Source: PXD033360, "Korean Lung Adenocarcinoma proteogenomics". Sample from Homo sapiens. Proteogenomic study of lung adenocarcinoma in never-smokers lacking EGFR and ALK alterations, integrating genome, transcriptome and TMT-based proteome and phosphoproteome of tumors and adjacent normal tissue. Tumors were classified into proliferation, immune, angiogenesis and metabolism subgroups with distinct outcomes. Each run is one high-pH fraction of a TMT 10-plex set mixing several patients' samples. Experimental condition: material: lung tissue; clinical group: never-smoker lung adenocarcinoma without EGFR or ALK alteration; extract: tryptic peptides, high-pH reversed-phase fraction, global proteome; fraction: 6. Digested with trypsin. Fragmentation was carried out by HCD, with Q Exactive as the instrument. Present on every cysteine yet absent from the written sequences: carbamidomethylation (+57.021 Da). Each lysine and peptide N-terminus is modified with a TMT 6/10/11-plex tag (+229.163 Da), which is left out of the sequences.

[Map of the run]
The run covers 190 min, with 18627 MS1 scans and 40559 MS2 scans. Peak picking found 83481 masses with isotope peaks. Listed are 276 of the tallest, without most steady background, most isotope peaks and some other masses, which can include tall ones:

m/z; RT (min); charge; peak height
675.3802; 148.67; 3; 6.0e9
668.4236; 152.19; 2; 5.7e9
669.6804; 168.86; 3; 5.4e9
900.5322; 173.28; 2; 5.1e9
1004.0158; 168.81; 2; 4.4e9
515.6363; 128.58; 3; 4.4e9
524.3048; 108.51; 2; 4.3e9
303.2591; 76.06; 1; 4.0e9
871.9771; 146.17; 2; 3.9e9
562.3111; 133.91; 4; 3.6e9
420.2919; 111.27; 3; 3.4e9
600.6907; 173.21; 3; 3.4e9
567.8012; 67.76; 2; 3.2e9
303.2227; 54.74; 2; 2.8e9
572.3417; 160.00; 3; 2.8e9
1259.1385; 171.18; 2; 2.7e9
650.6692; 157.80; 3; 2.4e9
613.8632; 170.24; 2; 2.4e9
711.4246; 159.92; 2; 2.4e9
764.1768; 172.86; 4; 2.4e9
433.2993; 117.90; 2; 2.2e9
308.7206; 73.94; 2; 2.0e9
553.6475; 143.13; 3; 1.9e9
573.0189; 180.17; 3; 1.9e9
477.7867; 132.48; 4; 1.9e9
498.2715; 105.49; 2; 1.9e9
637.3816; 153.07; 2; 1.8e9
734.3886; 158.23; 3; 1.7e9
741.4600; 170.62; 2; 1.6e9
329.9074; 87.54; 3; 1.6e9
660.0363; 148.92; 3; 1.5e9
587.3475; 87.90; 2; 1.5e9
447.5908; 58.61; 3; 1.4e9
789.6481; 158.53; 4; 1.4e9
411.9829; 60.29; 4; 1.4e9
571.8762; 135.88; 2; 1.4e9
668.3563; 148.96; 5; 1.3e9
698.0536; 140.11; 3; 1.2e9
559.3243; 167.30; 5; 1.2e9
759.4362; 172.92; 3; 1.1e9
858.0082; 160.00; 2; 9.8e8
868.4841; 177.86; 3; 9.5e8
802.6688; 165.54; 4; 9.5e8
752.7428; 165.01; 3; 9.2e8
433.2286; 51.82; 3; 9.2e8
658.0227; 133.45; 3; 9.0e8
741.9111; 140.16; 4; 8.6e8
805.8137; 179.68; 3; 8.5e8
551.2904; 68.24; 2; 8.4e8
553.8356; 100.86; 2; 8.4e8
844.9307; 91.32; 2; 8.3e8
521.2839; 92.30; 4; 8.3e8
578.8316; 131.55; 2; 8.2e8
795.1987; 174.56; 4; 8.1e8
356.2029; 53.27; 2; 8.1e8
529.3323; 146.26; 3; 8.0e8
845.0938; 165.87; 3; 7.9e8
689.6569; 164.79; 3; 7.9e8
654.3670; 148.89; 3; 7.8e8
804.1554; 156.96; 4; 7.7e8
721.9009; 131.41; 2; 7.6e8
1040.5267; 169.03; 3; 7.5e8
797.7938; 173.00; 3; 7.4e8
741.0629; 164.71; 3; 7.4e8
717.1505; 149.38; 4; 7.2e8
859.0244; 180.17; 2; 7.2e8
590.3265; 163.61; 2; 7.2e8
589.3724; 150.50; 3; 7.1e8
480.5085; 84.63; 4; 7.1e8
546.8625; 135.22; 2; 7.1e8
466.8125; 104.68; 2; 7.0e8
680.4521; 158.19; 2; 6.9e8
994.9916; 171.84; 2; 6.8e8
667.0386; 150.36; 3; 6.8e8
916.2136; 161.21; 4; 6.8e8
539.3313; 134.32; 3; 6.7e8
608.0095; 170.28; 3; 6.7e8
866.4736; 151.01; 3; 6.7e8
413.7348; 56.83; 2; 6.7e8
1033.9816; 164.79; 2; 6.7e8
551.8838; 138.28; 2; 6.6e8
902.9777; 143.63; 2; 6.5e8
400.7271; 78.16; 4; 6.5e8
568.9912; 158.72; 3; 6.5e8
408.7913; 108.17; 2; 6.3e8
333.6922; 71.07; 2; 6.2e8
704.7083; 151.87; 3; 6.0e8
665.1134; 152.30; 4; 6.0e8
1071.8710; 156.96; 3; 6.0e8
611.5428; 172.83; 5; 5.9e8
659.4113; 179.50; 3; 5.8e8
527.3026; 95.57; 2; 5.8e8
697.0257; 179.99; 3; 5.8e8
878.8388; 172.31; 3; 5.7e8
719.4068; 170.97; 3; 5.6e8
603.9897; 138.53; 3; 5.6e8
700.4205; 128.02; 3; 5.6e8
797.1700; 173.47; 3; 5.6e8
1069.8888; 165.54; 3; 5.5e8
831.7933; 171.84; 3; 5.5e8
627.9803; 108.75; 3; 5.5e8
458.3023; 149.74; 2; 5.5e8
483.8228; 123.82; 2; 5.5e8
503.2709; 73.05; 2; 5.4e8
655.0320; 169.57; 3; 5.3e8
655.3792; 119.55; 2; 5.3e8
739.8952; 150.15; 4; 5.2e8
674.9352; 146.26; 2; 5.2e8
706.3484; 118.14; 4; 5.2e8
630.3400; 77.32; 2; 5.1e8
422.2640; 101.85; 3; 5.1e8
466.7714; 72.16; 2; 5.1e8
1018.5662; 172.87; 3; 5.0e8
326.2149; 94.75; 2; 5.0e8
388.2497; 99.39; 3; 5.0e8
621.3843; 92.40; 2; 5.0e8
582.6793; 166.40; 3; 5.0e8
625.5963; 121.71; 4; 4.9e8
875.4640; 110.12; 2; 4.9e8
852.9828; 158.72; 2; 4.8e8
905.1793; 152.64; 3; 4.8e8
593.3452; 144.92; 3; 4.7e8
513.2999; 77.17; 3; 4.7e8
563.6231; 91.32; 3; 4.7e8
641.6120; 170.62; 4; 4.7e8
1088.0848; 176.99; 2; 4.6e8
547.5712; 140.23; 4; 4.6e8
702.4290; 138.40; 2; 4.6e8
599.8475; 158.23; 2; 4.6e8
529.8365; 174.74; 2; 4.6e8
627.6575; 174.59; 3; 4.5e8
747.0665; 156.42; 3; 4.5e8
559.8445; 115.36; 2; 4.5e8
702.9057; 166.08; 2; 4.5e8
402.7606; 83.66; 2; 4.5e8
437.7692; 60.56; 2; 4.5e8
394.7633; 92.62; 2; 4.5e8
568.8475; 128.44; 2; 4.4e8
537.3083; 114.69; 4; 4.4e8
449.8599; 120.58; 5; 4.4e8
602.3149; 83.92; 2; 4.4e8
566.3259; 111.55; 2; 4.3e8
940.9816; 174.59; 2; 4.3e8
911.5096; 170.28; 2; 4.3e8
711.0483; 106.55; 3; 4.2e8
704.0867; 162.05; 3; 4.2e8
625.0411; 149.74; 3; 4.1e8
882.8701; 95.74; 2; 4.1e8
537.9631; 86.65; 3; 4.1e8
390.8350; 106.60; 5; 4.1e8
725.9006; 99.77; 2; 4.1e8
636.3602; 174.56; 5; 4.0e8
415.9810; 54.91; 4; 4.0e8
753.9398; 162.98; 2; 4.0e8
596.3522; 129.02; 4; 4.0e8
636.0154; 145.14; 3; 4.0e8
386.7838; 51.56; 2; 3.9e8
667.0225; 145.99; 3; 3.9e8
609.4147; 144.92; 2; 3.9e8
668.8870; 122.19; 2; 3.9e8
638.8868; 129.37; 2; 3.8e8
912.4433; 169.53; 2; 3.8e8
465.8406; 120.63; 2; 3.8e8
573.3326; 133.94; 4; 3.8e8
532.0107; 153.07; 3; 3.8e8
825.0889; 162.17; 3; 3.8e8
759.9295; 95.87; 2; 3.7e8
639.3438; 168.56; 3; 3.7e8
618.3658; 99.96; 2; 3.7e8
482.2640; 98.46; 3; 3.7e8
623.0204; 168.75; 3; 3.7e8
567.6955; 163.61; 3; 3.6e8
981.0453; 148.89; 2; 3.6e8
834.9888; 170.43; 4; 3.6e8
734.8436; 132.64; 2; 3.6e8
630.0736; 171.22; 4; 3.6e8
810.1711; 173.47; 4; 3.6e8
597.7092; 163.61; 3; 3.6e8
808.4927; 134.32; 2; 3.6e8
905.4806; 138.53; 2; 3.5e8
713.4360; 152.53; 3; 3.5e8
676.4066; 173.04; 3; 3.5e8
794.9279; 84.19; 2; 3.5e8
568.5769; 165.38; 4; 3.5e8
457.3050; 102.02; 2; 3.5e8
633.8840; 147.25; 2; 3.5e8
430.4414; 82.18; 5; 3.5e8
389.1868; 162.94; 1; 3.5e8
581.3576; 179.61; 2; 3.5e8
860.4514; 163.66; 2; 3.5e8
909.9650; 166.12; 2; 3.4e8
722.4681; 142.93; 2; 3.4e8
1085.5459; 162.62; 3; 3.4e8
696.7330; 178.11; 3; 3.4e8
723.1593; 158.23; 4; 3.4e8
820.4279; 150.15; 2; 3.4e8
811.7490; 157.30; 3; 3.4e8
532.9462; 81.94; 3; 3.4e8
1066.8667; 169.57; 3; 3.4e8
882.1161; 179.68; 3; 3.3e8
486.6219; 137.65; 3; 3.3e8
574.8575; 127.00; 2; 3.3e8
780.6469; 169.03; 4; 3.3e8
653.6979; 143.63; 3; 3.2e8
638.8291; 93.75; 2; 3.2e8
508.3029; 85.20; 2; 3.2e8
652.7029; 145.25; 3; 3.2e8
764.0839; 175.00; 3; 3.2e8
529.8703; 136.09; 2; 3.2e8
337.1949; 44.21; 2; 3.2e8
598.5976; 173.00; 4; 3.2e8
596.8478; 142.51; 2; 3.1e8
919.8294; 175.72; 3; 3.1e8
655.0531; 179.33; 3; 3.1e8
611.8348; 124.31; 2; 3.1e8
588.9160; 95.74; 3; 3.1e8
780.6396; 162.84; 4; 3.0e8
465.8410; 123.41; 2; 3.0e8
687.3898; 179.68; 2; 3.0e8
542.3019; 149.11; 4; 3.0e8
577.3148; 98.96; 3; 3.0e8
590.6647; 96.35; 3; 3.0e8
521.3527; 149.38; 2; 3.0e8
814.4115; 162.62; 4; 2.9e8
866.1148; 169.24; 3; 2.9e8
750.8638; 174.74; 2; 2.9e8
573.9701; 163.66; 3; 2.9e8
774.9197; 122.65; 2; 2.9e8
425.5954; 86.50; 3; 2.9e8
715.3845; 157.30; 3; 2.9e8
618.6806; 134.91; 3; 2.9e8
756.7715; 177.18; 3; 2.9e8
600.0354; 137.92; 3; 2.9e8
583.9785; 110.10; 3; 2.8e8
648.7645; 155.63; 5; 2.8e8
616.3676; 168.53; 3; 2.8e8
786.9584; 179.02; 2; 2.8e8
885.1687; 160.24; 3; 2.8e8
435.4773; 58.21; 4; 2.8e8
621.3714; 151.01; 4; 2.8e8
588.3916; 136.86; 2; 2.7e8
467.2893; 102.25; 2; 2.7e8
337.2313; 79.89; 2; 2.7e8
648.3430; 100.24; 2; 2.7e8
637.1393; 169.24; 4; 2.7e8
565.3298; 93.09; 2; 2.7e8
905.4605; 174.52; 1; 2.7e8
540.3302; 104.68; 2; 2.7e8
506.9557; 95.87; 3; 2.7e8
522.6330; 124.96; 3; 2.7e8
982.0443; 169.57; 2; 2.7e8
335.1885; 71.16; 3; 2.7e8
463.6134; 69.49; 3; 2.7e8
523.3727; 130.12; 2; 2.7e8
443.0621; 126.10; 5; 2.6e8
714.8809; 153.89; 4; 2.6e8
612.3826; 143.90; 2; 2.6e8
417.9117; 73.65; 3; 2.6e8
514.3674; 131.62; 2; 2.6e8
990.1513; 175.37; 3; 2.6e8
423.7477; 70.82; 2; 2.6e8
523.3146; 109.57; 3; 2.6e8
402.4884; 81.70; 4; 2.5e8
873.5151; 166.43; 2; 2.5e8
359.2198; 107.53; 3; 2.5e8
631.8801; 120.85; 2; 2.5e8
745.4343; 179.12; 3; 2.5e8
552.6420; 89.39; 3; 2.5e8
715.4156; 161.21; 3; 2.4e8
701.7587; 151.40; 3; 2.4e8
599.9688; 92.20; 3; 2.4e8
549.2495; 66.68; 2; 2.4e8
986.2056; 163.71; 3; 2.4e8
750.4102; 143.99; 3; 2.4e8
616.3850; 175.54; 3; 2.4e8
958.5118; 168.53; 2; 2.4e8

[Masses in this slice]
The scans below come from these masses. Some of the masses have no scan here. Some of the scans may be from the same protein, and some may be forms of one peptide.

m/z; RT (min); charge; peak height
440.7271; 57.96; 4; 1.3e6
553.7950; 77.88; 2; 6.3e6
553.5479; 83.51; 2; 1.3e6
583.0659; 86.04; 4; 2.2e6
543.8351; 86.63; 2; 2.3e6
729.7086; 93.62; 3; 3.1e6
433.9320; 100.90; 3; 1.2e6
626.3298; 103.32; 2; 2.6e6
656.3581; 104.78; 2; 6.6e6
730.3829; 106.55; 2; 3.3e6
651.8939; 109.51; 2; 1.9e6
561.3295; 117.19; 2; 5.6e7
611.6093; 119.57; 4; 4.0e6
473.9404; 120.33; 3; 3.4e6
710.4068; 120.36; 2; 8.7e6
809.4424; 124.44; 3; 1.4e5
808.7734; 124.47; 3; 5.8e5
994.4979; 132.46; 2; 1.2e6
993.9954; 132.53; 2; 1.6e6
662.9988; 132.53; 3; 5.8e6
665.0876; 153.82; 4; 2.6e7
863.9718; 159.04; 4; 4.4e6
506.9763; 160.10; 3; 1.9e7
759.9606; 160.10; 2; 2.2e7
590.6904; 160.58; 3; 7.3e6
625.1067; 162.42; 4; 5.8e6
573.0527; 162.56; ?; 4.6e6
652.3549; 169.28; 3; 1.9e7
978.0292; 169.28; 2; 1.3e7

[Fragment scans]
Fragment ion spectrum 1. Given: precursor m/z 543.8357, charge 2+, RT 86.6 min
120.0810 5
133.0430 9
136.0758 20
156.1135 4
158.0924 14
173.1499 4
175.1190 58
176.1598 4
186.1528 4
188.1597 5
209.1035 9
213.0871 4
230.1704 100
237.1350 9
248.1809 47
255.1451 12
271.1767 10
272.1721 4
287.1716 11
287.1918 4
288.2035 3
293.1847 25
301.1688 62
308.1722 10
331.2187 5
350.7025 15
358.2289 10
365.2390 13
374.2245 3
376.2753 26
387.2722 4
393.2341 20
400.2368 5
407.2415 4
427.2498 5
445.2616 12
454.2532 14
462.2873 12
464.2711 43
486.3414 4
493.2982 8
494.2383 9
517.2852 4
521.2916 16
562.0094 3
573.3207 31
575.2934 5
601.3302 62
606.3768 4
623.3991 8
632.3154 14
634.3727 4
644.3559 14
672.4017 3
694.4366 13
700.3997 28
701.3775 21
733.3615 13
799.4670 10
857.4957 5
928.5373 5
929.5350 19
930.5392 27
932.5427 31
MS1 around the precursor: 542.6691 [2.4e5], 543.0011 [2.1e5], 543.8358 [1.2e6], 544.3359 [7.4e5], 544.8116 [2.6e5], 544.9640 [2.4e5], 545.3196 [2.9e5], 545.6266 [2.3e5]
Matched peaks: imm Y 136.0758, y1-NH3+ 158.0924, y1+ 175.1190, cleaved tag 230.1704, y2-NH3+ 271.1767, y2+ 288.2035, AHV internal 308.1722, b4++ 350.7025, a1+ 365.2390, y3+ 387.2722, b1+ 393.2341, b5++ 400.2368, AHVV internal 407.2415, b2+ 464.2711, y4+ 486.3414, b3+ 601.3302, y5-NH3+ 606.3768, y5+ 623.3991, a4+ 672.4017, y6+ 694.4366, b4+ 700.3997, b5+ 799.4670
Matches:
* YAHVVLR | confident
Probable second peptide in the scan: GASQAGMTGYGM[+15.9949]PR (3+), giving y2+ 272.1721, b2+ 358.2289, b3+ 445.2616, b4+ 573.3207, b5+ 644.3559, b6+ 701.3775

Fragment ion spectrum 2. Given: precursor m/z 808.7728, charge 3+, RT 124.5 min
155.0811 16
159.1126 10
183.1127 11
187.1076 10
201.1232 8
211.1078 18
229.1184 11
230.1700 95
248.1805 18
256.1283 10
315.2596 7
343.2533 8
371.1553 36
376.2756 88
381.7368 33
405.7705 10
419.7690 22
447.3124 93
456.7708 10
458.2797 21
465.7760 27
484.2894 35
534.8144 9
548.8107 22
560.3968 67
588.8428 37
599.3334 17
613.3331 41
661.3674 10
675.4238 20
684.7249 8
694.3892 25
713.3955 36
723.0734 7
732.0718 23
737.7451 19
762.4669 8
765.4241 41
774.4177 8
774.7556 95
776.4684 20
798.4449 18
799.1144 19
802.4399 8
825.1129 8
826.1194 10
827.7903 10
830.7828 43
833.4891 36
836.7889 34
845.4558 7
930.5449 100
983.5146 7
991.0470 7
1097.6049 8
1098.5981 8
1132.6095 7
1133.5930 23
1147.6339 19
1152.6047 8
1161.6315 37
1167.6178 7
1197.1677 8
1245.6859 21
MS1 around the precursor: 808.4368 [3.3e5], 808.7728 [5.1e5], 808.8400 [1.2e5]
Matched peaks: cleaved tag 230.1700, a1+ 315.2596, b1+ 343.2533, y1+ 376.2756, y4++ 381.7368, b2+ 458.2797, y8++ 588.8428, y4+ 762.4669, b6+ 774.4177, precursor-H2O+++ 802.4399, b7+ 845.4558, y17++ 983.5146, b10+ 1132.6095
Matches:
* IDSATGAVSTDSVLDRETK selected as M+1 | likely

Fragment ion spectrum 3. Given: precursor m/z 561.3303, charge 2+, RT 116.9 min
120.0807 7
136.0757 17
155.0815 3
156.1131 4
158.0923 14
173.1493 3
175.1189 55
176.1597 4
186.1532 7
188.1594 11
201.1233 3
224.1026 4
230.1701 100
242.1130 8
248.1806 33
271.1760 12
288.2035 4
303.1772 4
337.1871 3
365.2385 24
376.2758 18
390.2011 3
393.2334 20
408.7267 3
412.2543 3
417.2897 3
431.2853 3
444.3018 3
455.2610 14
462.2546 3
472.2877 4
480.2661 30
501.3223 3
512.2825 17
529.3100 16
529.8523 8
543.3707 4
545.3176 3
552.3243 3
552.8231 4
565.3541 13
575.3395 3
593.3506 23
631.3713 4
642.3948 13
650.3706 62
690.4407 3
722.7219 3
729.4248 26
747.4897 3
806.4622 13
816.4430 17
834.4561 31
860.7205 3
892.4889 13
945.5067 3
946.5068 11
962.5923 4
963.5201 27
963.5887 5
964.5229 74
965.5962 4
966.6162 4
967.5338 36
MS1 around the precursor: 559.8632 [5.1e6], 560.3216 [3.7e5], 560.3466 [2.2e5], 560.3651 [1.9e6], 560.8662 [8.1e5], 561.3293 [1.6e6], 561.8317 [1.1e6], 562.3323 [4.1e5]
Matched peaks: imm Y 136.0757, GP internal 155.0815, y1-NH3+ 158.0923, y1+ 175.1189, SL internal 201.1233, GPS-H2O internal 224.1026, cleaved tag 230.1701, GPS internal 242.1130, y2-NH3+ 271.1760, y2+ 288.2035, a1+ 365.2385, b1+ 393.2334, y4-NH3+ 455.2610, b2-H2O+ 462.2546, y4+ 472.2877, b2+ 480.2661, y5-NH3+ 512.2825, y5+ 529.3100, precursor-H2O++ 552.3243, precursor-H2O++ iso1 552.8231, a3+ 565.3541, b3-H2O+ 575.3395, b3+ 593.3506, y6+ 642.3948, b4+ 650.3706, y7+ 729.4248, a6+ 806.4622, b6-H2O+ 816.4430, b6+ 834.4561
Matches:
* YSLGPSLR | confident

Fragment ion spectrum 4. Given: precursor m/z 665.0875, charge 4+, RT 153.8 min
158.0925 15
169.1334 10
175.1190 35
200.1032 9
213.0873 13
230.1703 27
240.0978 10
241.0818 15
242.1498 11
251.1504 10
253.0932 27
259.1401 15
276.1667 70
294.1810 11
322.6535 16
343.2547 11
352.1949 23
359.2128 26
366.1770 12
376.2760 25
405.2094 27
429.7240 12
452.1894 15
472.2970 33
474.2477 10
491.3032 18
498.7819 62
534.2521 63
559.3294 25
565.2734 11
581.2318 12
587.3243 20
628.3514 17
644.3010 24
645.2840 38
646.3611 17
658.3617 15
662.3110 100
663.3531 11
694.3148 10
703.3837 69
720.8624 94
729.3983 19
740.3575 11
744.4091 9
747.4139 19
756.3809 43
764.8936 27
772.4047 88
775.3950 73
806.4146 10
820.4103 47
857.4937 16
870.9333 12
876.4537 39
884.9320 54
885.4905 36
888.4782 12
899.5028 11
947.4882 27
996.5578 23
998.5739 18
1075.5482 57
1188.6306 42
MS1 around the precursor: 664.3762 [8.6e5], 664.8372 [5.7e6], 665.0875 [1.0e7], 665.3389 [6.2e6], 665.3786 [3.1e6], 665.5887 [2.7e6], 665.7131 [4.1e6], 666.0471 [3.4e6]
Matched peaks: y1-NH3+ 158.0925, y1+ 175.1190, AQ internal 200.1032, cleaved tag 230.1703, QL internal 242.1498, LH internal 251.1504, HD internal 253.0932, y2-NH3+ 259.1401, y2+ 276.1667, y5-H2O++ 322.6535, b1+ 359.2128, LHD internal 366.1770, y3+ 405.2094, HDAQ internal 452.1894, b2+ 472.2970, y4+ 534.2521, b3+ 559.3294, b4-H2O+ 628.3514, y5-H2O+ 644.3010, y5-NH3+ 645.2840, b4+ 646.3611, y5+ 662.3110, b10++ 663.3531, b11++ 720.8624, b5-H2O+ 729.3983, b5+ 747.4139, b12++ 756.3809, y6+ 775.3950, b13++ 820.4103, b6+ 876.4537, b14++ 884.9320, y7+ 888.4782, b7+ 947.4882, b8+ 1075.5482, b9+ 1188.6306
Matches:
* ELSSTEAQLHDAQELLQEETR selected as M+1 | confident

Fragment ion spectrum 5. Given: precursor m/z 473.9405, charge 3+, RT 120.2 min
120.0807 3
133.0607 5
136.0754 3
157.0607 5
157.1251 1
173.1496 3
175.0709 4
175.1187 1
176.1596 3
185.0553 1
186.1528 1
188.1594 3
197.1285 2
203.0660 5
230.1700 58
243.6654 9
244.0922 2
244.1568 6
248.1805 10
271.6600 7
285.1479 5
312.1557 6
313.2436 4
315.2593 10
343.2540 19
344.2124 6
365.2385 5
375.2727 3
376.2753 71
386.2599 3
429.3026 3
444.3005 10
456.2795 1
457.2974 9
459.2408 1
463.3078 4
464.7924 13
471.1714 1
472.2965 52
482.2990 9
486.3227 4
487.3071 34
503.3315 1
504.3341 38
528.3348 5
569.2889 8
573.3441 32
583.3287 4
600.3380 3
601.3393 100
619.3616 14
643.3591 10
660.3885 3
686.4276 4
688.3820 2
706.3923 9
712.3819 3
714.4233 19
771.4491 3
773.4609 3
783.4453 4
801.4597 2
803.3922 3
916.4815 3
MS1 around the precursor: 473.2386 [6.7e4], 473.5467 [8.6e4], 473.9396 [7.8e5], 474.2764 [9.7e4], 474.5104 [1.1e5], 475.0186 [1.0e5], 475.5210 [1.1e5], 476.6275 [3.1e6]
Matched peaks: SD-CO internal 175.0709, SD-H2O internal 185.0553, SD internal 203.0660, cleaved tag 230.1700, DQ internal 244.0922, y2-NH3++ 244.1568, a1+ 315.2593, b1+ 343.2540, y1+ 376.2753, a2+ 444.3005, b2+ 472.2965, y2-H2O+ 486.3227, y2-NH3+ 487.3071, y2+ 504.3341, a3+ 573.3441, b3-H2O+ 583.3287, b3+ 601.3393, y3+ 619.3616, a4+ 686.4276, y4-H2O+ 688.3820, y4+ 706.3923, b4+ 714.4233, a5+ 773.4609, b5-H2O+ 783.4453, b5+ 801.4597, b6+ 916.4815
Matches:
* LEELSDQK | confident

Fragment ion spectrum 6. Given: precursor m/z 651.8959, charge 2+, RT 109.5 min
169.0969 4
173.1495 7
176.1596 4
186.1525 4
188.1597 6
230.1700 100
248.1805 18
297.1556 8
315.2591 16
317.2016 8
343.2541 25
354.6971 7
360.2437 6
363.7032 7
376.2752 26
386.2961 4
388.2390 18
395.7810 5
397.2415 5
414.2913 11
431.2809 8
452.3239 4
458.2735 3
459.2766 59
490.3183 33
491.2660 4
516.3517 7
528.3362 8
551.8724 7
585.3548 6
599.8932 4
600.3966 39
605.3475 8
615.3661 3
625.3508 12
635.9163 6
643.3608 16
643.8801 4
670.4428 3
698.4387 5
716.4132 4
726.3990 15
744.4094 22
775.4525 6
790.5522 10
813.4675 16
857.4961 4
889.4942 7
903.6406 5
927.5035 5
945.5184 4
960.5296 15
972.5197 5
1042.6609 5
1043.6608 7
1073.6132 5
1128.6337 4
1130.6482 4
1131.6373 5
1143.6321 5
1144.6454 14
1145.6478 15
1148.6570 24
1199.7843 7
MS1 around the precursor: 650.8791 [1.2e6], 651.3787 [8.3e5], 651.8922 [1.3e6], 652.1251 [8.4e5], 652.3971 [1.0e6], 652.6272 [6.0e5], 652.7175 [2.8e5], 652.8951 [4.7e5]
Matched peaks: cleaved tag 230.1700, a1+ 315.2591, b1+ 343.2541, y1+ 376.2752, a2+ 386.2961, b2+ 414.2913, y2+ 490.3183, b3+ 528.3362, b4+ 585.3548, y3+ 605.3475, a5+ 670.4428, b5+ 698.4387, y5+ 775.4525, b6+ 813.4675, y6+ 889.4942, b7+ 927.5035, y7+ 960.5296
Matches:
* LANGLDNK | probable

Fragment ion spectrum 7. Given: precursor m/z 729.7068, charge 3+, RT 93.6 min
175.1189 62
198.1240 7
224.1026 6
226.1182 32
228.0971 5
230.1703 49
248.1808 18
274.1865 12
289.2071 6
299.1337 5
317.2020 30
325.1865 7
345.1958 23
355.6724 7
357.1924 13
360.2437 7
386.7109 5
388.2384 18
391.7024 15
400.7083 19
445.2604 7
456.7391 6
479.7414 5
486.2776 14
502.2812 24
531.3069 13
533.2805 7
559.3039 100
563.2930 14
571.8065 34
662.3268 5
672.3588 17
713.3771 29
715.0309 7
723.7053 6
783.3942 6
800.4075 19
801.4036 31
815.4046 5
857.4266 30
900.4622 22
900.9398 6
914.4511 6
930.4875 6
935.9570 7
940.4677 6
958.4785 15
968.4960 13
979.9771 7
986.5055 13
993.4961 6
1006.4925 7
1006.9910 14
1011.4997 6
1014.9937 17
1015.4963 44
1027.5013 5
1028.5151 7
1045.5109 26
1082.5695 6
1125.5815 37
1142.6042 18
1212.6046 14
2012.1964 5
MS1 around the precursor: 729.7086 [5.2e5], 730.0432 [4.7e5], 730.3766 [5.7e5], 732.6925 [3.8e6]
Matched peaks: y1+ 175.1189, PQ-CO internal 198.1240, PQ internal 226.1182, cleaved tag 230.1703, a1+ 289.2071, GPGS internal 299.1337, b1+ 317.2020, PQV internal 325.1865, y5++ 345.1958, a2+ 360.2437, b2+ 388.2384, y6-H2O++ 400.7083, b3+ 445.2604, y4-NH3+ 486.2776, b4+ 502.2812, a5+ 531.3069, b5+ 559.3039, y9-NH3++ 563.2930, y9++ 571.8065, y5-NH3+ 672.3588, b7+ 713.3771, precursor-H2O+++ 723.7053, b8+ 800.4075, y6-NH3+ 801.4036, b9+ 857.4266, y7-NH3+ 900.4622, a10+ 930.4875, y19++ 935.9570, b10-H2O+ 940.4677, b10+ 958.4785, b11-H2O+ 1027.5013, b11+ 1045.5109, y9-NH3+ 1125.5815, y9+ 1142.6042, y10-NH3+ 1212.6046
Matches:
* SAGGGPGSGTSPQVEWTARR | confident

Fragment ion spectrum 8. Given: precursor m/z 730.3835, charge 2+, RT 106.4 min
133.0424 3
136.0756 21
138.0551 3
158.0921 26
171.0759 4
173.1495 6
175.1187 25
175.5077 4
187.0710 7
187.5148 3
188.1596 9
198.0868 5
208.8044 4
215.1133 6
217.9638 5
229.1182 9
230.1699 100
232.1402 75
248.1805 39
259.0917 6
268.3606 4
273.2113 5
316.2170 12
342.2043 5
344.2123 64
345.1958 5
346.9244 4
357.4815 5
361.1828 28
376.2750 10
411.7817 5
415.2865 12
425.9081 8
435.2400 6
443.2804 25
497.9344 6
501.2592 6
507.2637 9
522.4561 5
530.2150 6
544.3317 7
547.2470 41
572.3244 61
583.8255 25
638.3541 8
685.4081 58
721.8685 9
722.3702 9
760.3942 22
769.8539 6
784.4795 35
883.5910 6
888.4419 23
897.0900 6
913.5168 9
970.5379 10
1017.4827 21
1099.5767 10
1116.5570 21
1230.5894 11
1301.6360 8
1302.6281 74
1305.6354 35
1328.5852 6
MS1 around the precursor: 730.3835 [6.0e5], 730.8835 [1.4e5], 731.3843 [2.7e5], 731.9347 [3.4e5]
Matched peaks: y1-NH3+ 158.0921, y1+ 175.1187, EG internal 187.0710, y2-NH3+ 215.1133, VE internal 229.1182, cleaved tag 230.1699, y2+ 232.1402, EE internal 259.0917, a1+ 316.2170, VEL internal 342.2043, b1+ 344.2123, y3+ 361.1828, a2+ 415.2865, b2+ 443.2804, y5-NH3+ 530.2150, a3+ 544.3317, y5+ 547.2470, b3+ 572.3244, b4+ 685.4081, precursor-NH3++ 721.8685, precursor-NH3++ iso1 722.3702, b5+ 784.4795, y8+ 888.4419, b6+ 913.5168, b7+ 970.5379, y9+ 1017.4827, b8+ 1099.5767, y10+ 1116.5570
Matches:
* NVELVEGEEGR | confident

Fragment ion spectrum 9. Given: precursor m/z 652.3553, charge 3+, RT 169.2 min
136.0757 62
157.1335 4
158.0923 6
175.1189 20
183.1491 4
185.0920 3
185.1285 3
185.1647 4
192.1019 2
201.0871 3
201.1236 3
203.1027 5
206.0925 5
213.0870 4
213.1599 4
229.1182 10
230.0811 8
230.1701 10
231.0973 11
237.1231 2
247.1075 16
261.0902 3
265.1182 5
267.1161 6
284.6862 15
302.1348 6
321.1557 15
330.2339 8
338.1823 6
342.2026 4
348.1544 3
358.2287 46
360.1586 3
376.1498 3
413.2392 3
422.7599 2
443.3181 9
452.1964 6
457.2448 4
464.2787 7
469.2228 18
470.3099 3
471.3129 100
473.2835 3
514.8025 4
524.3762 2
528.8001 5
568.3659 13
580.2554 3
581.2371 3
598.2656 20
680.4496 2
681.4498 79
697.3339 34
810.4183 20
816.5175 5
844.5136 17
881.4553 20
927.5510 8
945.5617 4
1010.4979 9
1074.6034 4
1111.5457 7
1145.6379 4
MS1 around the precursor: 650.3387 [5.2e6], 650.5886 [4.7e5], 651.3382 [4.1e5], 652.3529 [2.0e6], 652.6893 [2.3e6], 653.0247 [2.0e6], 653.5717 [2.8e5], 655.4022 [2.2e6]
Matched peaks: imm Y 136.0757, AI-CO internal 157.1335, y1-NH3+ 158.0923, y1+ 175.1189, AI internal 185.1285, IV-CO internal 185.1647, EA internal 201.0871, VE-CO internal 201.1236, TE-CO internal 203.1027, TE-H2O internal 213.0870, IV internal 213.1599, VE internal 229.1182, cleaved tag 230.1701, TE internal 231.0973, YT-CO internal 237.1231, YT-H2O internal 247.1075, EM internal 261.0902, YT internal 265.1182, TEA internal 302.1348, y2-NH3+ 321.1557, a1+ 330.2339, y2+ 338.1823, IVE internal 342.2026, b1+ 358.2287, VEM internal 360.1586, EAIV internal 413.2392, a2+ 443.3181, y3-NH3+ 452.1964, y3+ 469.2228, b2+ 471.3129, b3+ 568.3659, y4-H2O+ 580.2554, y4-NH3+ 581.2371, y4+ 598.2656, b4+ 681.4498, y5+ 697.3339, y6+ 810.4183, a5+ 816.5175, b5+ 844.5136, y7+ 881.4553, b6-H2O+ 927.5510, b6+ 945.5617, y8+ 1010.4979, b7+ 1074.6034, y9+ 1111.5457, b8+ 1145.6379
Matches:
* QLPIYTEAIVEMYR | confident

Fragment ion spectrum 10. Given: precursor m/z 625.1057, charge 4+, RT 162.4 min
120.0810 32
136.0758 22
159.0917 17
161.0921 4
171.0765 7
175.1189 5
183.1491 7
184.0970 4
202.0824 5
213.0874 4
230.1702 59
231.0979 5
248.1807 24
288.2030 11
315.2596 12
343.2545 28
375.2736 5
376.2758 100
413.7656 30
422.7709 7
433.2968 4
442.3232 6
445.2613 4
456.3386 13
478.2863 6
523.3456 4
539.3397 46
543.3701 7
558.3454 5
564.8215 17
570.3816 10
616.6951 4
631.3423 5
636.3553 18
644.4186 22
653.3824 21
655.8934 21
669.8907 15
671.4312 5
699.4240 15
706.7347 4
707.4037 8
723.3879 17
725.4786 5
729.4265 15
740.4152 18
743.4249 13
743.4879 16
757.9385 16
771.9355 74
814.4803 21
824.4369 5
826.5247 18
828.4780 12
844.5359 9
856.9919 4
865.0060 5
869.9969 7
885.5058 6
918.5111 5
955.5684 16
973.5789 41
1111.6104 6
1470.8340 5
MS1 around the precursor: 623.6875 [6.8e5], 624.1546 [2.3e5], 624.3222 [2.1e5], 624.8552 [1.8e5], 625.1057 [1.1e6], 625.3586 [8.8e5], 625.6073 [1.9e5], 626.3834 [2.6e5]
Matched peaks: imm F 120.0810, imm Y 136.0758, imm W 159.0917, SN internal 202.0824, cleaved tag 230.1702, a1+ 315.2596, b1+ 343.2545, y1+ 376.2758, b2+ 456.3386, y2+ 539.3397, b7++ 564.8215, b3+ 570.3816, y3+ 653.3824, b9++ 669.8907, a4+ 671.4312, b4+ 699.4240, y4-NH3+ 723.3879, y4+ 740.4152, b10++ 743.4249, b11++ 771.9355, y5-NH3+ 824.4369, b12++ 828.4780, b13-H2O++ 869.9969, b5+ 885.5058, b7-NH3+ 1111.6104
Matches:
* LINEWSRPIFGLTSNYK selected as M+1 | confident

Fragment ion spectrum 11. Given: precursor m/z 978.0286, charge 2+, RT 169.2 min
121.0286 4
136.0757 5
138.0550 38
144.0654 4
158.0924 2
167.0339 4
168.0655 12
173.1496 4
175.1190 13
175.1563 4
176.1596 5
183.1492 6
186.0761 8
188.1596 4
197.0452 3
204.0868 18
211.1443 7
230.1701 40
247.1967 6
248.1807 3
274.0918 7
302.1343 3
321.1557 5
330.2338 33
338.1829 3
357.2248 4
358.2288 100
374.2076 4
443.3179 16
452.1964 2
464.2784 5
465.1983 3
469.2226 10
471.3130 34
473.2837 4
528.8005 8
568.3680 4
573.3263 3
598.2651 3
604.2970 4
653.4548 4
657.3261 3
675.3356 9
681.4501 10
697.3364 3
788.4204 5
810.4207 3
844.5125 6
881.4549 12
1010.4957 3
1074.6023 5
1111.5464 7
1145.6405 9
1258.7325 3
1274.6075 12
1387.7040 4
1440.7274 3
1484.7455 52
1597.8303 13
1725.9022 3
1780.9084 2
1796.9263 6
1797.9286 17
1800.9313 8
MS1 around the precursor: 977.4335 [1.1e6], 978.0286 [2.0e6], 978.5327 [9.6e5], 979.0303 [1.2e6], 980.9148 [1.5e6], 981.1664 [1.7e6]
Same neutral mass as scan 9, at another charge and at about the same time. Recurring here: scan 9's y2+, y3+, y4+, y5+, y6+, y7+, y8+ and y9+.
Matched peaks: imm Y 136.0757, y1-NH3+ 158.0924, y1+ 175.1190, LP-CO internal 183.1492, LP internal 211.1443, cleaved tag 230.1701, TEA internal 302.1343, y2-NH3+ 321.1557, a1+ 330.2338, y2+ 338.1829, b1+ 358.2288, PIY internal 374.2076, a2+ 443.3179, y3-NH3+ 452.1964, YTEA internal 465.1983, y3+ 469.2226, b2+ 471.3130, b3+ 568.3680, y4+ 598.2651, PIYTE internal 604.2970, a4+ 653.4548, PIYTEA internal 675.3356, b4+ 681.4501, y5+ 697.3364, y6+ 810.4207, b5+ 844.5125, y7+ 881.4549, y8+ 1010.4957, b7+ 1074.6023, y9+ 1111.5464, b8+ 1145.6405, b9+ 1258.7325, y10+ 1274.6075, y11+ 1387.7040, y12+ 1484.7455, y13+ 1597.8303
Matches:
* QLPIYTEAIVEMYR | confident

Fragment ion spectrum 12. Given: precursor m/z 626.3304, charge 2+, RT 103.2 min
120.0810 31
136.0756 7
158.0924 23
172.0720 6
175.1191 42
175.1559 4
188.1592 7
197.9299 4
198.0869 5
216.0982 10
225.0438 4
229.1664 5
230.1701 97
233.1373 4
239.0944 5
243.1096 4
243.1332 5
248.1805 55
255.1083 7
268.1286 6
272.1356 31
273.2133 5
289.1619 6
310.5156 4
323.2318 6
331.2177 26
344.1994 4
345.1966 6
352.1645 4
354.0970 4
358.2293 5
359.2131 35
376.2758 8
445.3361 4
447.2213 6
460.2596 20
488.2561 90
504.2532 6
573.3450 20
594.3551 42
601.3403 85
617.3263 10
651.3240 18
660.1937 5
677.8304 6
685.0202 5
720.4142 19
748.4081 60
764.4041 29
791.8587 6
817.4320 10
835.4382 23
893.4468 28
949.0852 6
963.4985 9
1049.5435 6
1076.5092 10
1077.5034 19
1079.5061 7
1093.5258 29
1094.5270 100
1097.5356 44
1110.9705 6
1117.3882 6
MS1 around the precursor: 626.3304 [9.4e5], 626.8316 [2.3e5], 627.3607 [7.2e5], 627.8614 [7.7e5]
Matched peaks: imm F 120.0810, y1-NH3+ 158.0924, y1+ 175.1191, SQ-H2O internal 198.0869, SQ internal 216.0982, cleaved tag 230.1701, QN internal 243.1096, EI internal 243.1332, y2-NH3+ 272.1356, y2+ 289.1619, a1+ 331.2177, b1+ 359.2131, a2+ 460.2596, b2+ 488.2561, y4+ 504.2532, a3+ 573.3450, b3+ 601.3403, precursor-H2O++ 617.3263, y5+ 651.3240, a4+ 720.4142, b4+ 748.4081, y6+ 764.4041, b5-H2O+ 817.4320, b5+ 835.4382, y7+ 893.4468, b6+ 963.4985
Matches:
* EEIFSQNR | confident

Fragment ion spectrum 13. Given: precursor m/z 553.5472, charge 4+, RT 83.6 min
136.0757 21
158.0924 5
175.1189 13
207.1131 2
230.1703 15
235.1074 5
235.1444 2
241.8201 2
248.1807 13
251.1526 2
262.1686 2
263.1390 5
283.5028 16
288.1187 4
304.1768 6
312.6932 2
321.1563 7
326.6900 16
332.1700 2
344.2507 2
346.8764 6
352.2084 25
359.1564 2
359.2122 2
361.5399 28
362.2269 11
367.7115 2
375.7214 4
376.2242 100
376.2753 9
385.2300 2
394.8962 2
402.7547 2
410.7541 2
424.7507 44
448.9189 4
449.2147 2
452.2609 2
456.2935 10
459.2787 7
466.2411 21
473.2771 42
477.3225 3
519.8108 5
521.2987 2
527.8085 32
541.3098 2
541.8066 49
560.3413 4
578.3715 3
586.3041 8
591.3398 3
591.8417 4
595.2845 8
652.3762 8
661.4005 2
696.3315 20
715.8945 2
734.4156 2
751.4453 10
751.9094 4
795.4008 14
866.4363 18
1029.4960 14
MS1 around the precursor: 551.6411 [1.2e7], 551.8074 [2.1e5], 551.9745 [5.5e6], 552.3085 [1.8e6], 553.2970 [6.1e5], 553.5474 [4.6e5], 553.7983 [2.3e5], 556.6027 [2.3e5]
Matched peaks: imm Y 136.0757, y1-NH3+ 158.0924, y1+ 175.1189, YA-CO internal 207.1131, cleaved tag 230.1703, YA internal 235.1074, VY-CO internal 235.1444, b4+++ 251.1526, b2++ 262.1686, VY internal 263.1390, b5+++ 283.5028, TEG internal 288.1187, y2-NH3+ 321.1563, b3++ 326.6900, PPH internal 332.1700, TEGA internal 359.1564, b7+++ 361.5399, b4-NH3++ 367.7115, b4++ 376.2242, b5++ 424.7507, b9+++ 448.9189, y4-NH3+ 449.2147, y4+ 466.2411, b6++ 473.2771, b7++ 541.8066, b8++ 591.3398, b8++ iso1 591.8417, y5+ 595.2845, b3+ 652.3762, y6+ 696.3315, b4-NH3+ 734.4156, b4+ 751.4453, y7+ 795.4008, y8+ 866.4363, y9+ 1029.4960
Matches:
* RHEVPPHVYAVTEGAYR selected as M+1 | confident

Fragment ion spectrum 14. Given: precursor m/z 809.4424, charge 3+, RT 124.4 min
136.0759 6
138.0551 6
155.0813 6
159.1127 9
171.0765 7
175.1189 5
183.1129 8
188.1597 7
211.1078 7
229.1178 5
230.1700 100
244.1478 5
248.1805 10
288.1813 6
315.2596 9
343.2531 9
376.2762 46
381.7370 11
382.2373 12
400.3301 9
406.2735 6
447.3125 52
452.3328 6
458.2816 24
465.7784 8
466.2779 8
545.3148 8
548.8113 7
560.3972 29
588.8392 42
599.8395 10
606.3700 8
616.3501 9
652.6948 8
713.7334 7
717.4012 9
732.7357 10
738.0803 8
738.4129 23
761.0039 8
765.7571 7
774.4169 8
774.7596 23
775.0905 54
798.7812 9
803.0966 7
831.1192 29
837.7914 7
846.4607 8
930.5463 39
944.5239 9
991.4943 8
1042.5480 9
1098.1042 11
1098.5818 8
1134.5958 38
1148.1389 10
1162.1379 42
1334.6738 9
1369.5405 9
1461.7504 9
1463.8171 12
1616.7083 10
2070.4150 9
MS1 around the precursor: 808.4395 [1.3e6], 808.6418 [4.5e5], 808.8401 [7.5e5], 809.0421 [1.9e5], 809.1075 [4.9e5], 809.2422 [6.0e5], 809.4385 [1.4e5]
Matched peaks: cleaved tag 230.1700, a1+ 315.2596, b1+ 343.2531, y1+ 376.2762, y4++ 381.7370, y4++ iso1 382.2373, b2+ 458.2816, b3+ 545.3148, y8++ 588.8392, y3+ 606.3700, b4+ 616.3501, b5+ 717.4012, b6+ 774.4169, b8+ 944.5239, b12+ 1334.6738, y11-H2O+ 1461.7504
Matches:
* IDSATGAVSTDSVLDRETK selected as M+3 | confident

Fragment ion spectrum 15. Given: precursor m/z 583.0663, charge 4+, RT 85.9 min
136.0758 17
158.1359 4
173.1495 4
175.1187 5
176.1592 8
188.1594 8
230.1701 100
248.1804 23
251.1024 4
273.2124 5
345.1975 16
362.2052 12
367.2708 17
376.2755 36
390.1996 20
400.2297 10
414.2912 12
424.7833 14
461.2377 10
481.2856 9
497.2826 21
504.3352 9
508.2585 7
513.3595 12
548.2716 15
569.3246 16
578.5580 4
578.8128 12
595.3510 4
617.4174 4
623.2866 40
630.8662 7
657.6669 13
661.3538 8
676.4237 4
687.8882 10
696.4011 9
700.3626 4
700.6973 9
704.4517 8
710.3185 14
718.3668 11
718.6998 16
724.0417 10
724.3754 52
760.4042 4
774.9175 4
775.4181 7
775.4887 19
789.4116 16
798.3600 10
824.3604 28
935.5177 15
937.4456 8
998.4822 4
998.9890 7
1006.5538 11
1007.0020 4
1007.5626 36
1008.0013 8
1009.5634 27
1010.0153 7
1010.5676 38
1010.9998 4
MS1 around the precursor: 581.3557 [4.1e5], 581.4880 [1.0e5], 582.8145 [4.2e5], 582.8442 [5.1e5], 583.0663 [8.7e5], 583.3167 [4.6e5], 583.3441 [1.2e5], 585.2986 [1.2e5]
Matched peaks: imm Y 136.0758, cleaved tag 230.1701, b1+ 345.1975, y2++ 367.2708, y1+ 376.2755, y3++ 424.7833, b2+ 508.2585, y11+++ 569.3246, precursor-NH3++++ 578.5580, precursor-NH3++++ iso1 578.8128, y6-NH3++ 595.3510, b3+ 623.2866, y7-NH3++ 630.8662, y8-NH3++ 687.8882, y8++ 696.4011, b4+ 710.3185, b12++ 798.3600, b5+ 824.3604, b6+ 937.4456
Matches:
* DYDSNLNASRDDKK selected as M+1 | confident

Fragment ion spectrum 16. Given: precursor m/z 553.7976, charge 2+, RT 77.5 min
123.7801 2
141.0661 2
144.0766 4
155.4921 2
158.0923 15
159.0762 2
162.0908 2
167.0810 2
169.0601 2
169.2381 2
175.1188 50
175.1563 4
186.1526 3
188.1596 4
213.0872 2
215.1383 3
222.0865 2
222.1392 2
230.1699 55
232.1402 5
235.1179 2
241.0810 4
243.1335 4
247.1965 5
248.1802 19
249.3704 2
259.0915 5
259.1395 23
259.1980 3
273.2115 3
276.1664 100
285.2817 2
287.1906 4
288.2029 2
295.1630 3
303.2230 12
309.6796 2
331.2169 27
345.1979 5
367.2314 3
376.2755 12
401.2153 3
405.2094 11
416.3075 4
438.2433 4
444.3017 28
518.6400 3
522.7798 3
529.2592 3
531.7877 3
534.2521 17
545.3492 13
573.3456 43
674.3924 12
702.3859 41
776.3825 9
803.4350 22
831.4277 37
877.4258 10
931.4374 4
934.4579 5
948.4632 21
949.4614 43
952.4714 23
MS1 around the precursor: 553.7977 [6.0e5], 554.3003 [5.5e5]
Matched peaks: y1-NH3+ 158.0923, y1+ 175.1188, LE-CO internal 215.1383, cleaved tag 230.1699, EE-H2O internal 241.0810, LE internal 243.1335, EE internal 259.0915, y2-NH3+ 259.1395, y2+ 276.1664, a1+ 303.2230, b1+ 331.2169, y3+ 405.2094, a2+ 416.3075, b2+ 444.3017, y4+ 534.2521, a3+ 545.3492, b3+ 573.3456, a4+ 674.3924, b4+ 702.3859, y6+ 776.3825, a5+ 803.4350, b5+ 831.4277
Matches:
* TLEEETR | confident

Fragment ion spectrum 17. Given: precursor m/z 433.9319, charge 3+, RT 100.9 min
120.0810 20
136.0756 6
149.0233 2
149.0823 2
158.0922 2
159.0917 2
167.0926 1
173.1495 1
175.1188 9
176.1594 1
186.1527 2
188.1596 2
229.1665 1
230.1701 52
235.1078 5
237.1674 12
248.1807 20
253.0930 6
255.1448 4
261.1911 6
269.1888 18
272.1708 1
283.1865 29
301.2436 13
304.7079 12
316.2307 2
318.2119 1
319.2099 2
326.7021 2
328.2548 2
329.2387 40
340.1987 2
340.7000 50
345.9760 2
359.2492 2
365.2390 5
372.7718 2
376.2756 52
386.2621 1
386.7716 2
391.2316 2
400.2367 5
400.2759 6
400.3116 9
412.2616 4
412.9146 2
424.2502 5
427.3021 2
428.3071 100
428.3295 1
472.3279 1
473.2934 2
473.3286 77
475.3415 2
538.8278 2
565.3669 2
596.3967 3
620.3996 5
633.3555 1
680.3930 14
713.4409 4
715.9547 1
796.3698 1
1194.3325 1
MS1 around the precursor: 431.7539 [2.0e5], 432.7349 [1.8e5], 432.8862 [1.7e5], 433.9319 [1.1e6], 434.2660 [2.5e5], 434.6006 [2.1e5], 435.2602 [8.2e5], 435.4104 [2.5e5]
Matched peaks: imm F 120.0810, cleaved tag 230.1701, y2++ 237.1674, HD internal 253.0930, b3++ 283.1865, a1+ 301.2436, b1+ 329.2387, b4++ 340.7000, y1-NH3+ 359.2492, y1+ 376.2756, a2+ 400.3116, b2+ 428.3071, y2+ 473.3286, b3+ 565.3669, y3+ 620.3996, b4+ 680.3930
Matches:
* VVHDFPK | confident

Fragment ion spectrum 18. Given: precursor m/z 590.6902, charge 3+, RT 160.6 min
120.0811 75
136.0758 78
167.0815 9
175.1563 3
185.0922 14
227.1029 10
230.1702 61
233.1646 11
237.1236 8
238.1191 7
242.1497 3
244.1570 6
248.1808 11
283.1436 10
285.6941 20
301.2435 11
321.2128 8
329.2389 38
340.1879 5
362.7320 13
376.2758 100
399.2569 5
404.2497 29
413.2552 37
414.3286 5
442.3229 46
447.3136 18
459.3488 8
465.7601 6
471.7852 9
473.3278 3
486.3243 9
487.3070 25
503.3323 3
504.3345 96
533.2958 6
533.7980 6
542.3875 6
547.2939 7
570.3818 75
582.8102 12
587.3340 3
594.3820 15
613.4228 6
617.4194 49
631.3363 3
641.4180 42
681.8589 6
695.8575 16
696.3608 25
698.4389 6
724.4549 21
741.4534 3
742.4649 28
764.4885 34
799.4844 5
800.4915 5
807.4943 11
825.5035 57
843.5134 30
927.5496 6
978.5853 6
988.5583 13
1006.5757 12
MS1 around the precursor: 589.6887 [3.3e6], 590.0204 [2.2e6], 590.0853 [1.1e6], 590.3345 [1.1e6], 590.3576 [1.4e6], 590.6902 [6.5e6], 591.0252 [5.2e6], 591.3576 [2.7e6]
Matched peaks: imm F 120.0811, imm Y 136.0758, cleaved tag 230.1702, IQ internal 242.1497, y2-NH3++ 244.1570, a1+ 301.2435, b1+ 329.2389, y1+ 376.2758, a2+ 414.3286, b2+ 442.3229, y2-H2O+ 486.3243, y2-NH3+ 487.3070, y2+ 504.3345, a3+ 542.3875, b3+ 570.3818, a4+ 613.4228, y3+ 617.4194, b4+ 641.4180, b5-H2O+ 724.4549, b5+ 742.4649, y4+ 764.4885, b6-H2O+ 825.5035, b6+ 843.5134, y5+ 927.5496, a7+ 978.5853, b7-H2O+ 988.5583, b7+ 1006.5757
Matches:
* VIQATTYFLQK | confident

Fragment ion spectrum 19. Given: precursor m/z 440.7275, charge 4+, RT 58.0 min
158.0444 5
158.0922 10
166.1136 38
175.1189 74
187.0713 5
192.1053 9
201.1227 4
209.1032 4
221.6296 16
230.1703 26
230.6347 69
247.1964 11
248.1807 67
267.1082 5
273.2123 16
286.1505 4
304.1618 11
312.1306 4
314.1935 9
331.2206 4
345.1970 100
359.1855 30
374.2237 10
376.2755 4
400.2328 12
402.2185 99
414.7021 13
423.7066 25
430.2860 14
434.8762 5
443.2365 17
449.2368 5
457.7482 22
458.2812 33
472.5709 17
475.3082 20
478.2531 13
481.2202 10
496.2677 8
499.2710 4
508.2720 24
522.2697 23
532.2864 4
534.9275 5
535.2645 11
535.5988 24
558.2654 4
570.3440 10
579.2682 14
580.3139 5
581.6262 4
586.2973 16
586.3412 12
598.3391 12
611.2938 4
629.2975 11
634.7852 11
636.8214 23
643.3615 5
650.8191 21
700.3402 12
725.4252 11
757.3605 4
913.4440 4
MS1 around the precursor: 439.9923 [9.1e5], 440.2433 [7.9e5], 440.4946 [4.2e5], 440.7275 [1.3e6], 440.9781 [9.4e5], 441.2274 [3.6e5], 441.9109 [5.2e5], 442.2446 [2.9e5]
Matched peaks: y1-NH3+ 158.0922, y2++ 166.1136, y1+ 175.1189, GE internal 187.0713, y3-H2O++ 221.6296, cleaved tag 230.1703, y3++ 230.6347, y4-H2O++ 286.1505, y2-NH3+ 314.1935, y2+ 331.2206, b1+ 345.1970, y6++ 359.1855, b5++ 400.2328, y7-H2O++ 414.7021, y7++ 423.7066, a2+ 430.2860, y11+++ 434.8762, y3-NH3+ 443.2365, b6-NH3++ 449.2368, b6++ 457.7482, b2+ 458.2812, y12+++ 472.5709, y8++ 481.2202, b7++ 522.2697, y10-NH3++ 579.2682, b9++ 586.2973, b3+ 586.3412, y5-NH3+ 629.2975, b4+ 643.3615, b10++ 650.8191, y6-NH3+ 700.3402
Matches:
* DLQGRDEAGEERR | confident

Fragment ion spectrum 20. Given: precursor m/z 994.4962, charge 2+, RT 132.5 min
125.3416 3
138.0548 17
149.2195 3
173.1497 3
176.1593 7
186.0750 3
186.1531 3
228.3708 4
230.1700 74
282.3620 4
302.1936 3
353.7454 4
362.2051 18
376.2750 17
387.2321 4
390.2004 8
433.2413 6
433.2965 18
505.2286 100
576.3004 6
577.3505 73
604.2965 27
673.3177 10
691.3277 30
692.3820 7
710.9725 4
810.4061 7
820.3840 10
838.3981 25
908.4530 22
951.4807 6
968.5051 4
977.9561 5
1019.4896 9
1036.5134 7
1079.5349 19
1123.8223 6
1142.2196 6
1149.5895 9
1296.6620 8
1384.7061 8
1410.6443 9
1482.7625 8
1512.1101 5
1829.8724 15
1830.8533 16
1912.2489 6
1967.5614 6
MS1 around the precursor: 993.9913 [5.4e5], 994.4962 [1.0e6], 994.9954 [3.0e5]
Matched peaks: cleaved tag 230.1700, a1+ 362.2051, y1+ 376.2750, b1+ 390.2004, y2+ 433.2965, b2+ 505.2286, a3+ 576.3004, y4+ 577.3505, b3+ 604.2965, b4-H2O+ 673.3177, b4+ 691.3277, y5+ 692.3820, a5+ 810.4061, b5-H2O+ 820.3840, b5+ 838.3981, y7+ 908.4530, b6+ 951.4807, y8-NH3+ 1019.4896, y8+ 1036.5134, b7+ 1079.5349, y9+ 1149.5895, y10+ 1296.6620, b10+ 1410.6443, y12+ 1482.7625
Matches:
* CDVSFLQSEDGSGK selected as M+1 | confident

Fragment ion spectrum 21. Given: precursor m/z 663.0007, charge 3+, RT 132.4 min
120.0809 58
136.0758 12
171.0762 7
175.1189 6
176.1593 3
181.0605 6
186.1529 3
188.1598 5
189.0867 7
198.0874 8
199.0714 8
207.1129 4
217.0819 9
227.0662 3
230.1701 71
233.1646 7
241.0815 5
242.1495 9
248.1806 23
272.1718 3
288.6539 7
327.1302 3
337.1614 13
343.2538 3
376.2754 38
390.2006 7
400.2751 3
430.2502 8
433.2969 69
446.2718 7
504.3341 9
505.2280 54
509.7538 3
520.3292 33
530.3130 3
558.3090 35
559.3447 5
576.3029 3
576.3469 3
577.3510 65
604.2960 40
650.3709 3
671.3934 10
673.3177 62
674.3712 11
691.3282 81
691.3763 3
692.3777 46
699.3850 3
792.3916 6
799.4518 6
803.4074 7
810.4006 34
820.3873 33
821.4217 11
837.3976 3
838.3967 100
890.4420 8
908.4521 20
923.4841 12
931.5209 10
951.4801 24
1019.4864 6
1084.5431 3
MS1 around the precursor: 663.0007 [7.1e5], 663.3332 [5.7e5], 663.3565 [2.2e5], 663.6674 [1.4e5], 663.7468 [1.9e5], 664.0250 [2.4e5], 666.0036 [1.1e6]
Matched peaks: imm F 120.0809, SE-CO internal 189.0867, SE-H2O internal 199.0714, SE internal 217.0819, cleaved tag 230.1701, LQ internal 242.1495, y1+ 376.2754, b1+ 390.2006, y2+ 433.2969, b2+ 505.2280, y8-H2O++ 509.7538, y3+ 520.3292, y4-H2O+ 559.3447, a3+ 576.3029, y4+ 577.3510, b3+ 604.2960, b4-H2O+ 673.3177, y5-H2O+ 674.3712, b4+ 691.3282, y5+ 692.3777, y6-H2O+ 803.4074, a5+ 810.4006, b5-H2O+ 820.3873, y6+ 821.4217, b5+ 838.3967, y7-H2O+ 890.4420, y7+ 908.4521, a6+ 923.4841, b6+ 951.4801, y8-NH3+ 1019.4864
Matches:
* CDVSFLQSEDGSGK | confident

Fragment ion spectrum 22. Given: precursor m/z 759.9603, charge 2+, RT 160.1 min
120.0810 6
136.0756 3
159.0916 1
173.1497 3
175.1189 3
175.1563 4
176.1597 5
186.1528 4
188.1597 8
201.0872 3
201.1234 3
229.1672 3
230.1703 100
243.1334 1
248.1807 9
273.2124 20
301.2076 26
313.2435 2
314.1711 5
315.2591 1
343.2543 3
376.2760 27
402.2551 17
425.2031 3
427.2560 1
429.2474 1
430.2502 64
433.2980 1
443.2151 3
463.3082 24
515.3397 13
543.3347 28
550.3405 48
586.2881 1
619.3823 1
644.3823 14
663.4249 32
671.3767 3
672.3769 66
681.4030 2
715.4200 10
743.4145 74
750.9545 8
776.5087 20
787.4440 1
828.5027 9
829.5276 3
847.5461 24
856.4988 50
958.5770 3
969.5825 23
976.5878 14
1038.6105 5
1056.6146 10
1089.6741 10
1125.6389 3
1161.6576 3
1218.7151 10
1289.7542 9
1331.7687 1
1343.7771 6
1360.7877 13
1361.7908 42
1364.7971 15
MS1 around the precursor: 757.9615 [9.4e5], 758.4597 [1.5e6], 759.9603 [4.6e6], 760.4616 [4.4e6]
Matched peaks: EA internal 201.0872, LS internal 201.1234, cleaved tag 230.1703, EL internal 243.1334, a1+ 273.2124, b1+ 301.2076, LEA internal 314.1711, y1+ 376.2760, a2+ 402.2551, LEAL internal 427.2560, b2+ 430.2502, ELEA internal 443.2151, y2+ 463.3082, a3+ 515.3397, b3+ 543.3347, y3+ 550.3405, a4+ 644.3823, y4+ 663.4249, b4+ 672.3769, a5+ 715.4200, b5+ 743.4145, precursor-H2O++ 750.9545, y5+ 776.5087, a6+ 828.5027, y6-H2O+ 829.5276, y6+ 847.5461, b6+ 856.4988, y7-H2O+ 958.5770, b7+ 969.5825, y7+ 976.5878, b8-H2O+ 1038.6105, b8+ 1056.6146, y8+ 1089.6741, b9-H2O+ 1125.6389, y9+ 1218.7151
Matches:
* AELEALLSSK | confident

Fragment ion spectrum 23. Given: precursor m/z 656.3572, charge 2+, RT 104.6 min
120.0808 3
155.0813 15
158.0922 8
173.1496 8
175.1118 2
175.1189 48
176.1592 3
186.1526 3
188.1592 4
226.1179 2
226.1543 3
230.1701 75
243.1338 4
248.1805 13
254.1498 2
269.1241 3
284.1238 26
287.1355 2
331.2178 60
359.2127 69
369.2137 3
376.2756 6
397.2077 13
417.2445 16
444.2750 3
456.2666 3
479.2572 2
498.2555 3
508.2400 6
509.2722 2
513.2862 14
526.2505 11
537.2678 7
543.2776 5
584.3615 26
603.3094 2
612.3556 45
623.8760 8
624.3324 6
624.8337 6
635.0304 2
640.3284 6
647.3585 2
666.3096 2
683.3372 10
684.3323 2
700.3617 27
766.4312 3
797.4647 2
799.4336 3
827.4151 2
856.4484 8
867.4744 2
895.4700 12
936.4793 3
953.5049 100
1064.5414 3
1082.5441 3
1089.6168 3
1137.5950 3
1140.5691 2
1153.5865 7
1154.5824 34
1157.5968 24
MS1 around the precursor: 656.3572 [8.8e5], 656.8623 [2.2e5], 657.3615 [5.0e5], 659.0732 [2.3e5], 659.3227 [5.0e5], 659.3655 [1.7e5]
Matched peaks: PG internal 155.0813, y1-NH3+ 158.0922, y1+ 175.1189, cleaved tag 230.1701, EL internal 243.1338, PGV internal 254.1498, PGE internal 284.1238, y2-NH3+ 287.1355, a1+ 331.2178, b1+ 359.2127, PGEL internal 397.2077, y3+ 417.2445, b2+ 456.2666, b3+ 513.2862, PGELE internal 526.2505, PGVPGE internal 537.2678, a4+ 584.3615, y5+ 603.3094, b4+ 612.3556, precursor-H2O++ 647.3585, y6-NH3+ 683.3372, y6+ 700.3617, b6+ 766.4312, y7+ 799.4336, y8+ 856.4484, a7+ 867.4744, b7+ 895.4700, y9-NH3+ 936.4793, y9+ 953.5049, b9+ 1137.5950
Matches:
* EPGVPGELER | confident

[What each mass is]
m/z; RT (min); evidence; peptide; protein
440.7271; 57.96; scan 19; DLQGRDEAGEERR; MYH14
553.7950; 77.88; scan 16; TLEEETR; MYH14
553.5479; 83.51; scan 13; RHEVPPHVYAVTEGAYR selected as M+1; MYH14
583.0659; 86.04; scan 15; DYDSNLNASRDDKK selected as M+1; ITPR3
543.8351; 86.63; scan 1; YAHVVLR; RPS18
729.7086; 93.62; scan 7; SAGGGPGSGTSPQVEWTARR; MYH14
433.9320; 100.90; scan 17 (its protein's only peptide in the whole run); VVHDFPK; STRADA (rests on one peptide)
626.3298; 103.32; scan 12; EEIFSQNR; MYH14
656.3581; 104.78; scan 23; EPGVPGELER; MYH14
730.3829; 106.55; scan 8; NVELVEGEEGR; HK2
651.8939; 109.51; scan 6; LANGLDNK; RPS18
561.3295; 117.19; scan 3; YSLGPSLR; ITPR3
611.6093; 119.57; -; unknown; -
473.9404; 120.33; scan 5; LEELSDQK; ITPR3
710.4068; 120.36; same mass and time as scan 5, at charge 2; LEELSDQK; ITPR3
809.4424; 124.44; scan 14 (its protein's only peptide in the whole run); IDSATGAVSTDSVLDRETK selected as M+3; CELSR1 (rests on one peptide)
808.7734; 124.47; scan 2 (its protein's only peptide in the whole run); IDSATGAVSTDSVLDRETK selected as M+1 (uncertain); CELSR1, if the peptide is right (rests on one peptide)
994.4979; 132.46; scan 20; CDVSFLQSEDGSGK selected as M+1; HK2
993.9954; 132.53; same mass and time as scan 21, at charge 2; CDVSFLQSEDGSGK; HK2
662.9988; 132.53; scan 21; CDVSFLQSEDGSGK; HK2
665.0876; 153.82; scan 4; ELSSTEAQLHDAQELLQEETR selected as M+1; MYH14
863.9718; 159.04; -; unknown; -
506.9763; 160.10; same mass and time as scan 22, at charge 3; AELEALLSSK; MYH14
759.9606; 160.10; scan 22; AELEALLSSK; MYH14
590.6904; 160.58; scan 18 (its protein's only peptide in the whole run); VIQATTYFLQK; FNTB (rests on one peptide)
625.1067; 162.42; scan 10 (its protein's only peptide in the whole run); LINEWSRPIFGLTSNYK selected as M+1; IWS1 (rests on one peptide)
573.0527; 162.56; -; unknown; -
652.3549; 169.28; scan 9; QLPIYTEAIVEMYR; MYH14
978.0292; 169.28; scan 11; QLPIYTEAIVEMYR; MYH14

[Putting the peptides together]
- Scans 1 and 6: 2 peptides of Small ribosomal subunit protein uS13 (RPS18, P62269). These scans cover residues 40-46 and 99-106 of its 152 residues.
- Scans 3, 5 and 15: 3 peptides of Inositol 1,4,5-trisphosphate-gated calcium channel ITPR3 (ITPR3, Q14573). These scans cover residues 538-545, 814-827 and 1842-1849 of its 2671 residues.
- Scans 4, 7, 9, 11, 12, 13, 16, 19, 22 and 23: 9 peptides of Myosin-14 (MYH14, Q7Z406). These scans cover residues 35-54, 150-163, 167-183, 227-236, 1199-1205, 1326-1346, 1528-1537, 1596-1608 and 1686-1693 of its 1995 residues.
- Scans 8, 20 and 21: 2 peptides of Hexokinase-2 (HK2, P52789). These scans cover residues 692-702 and 886-899 of its 917 residues.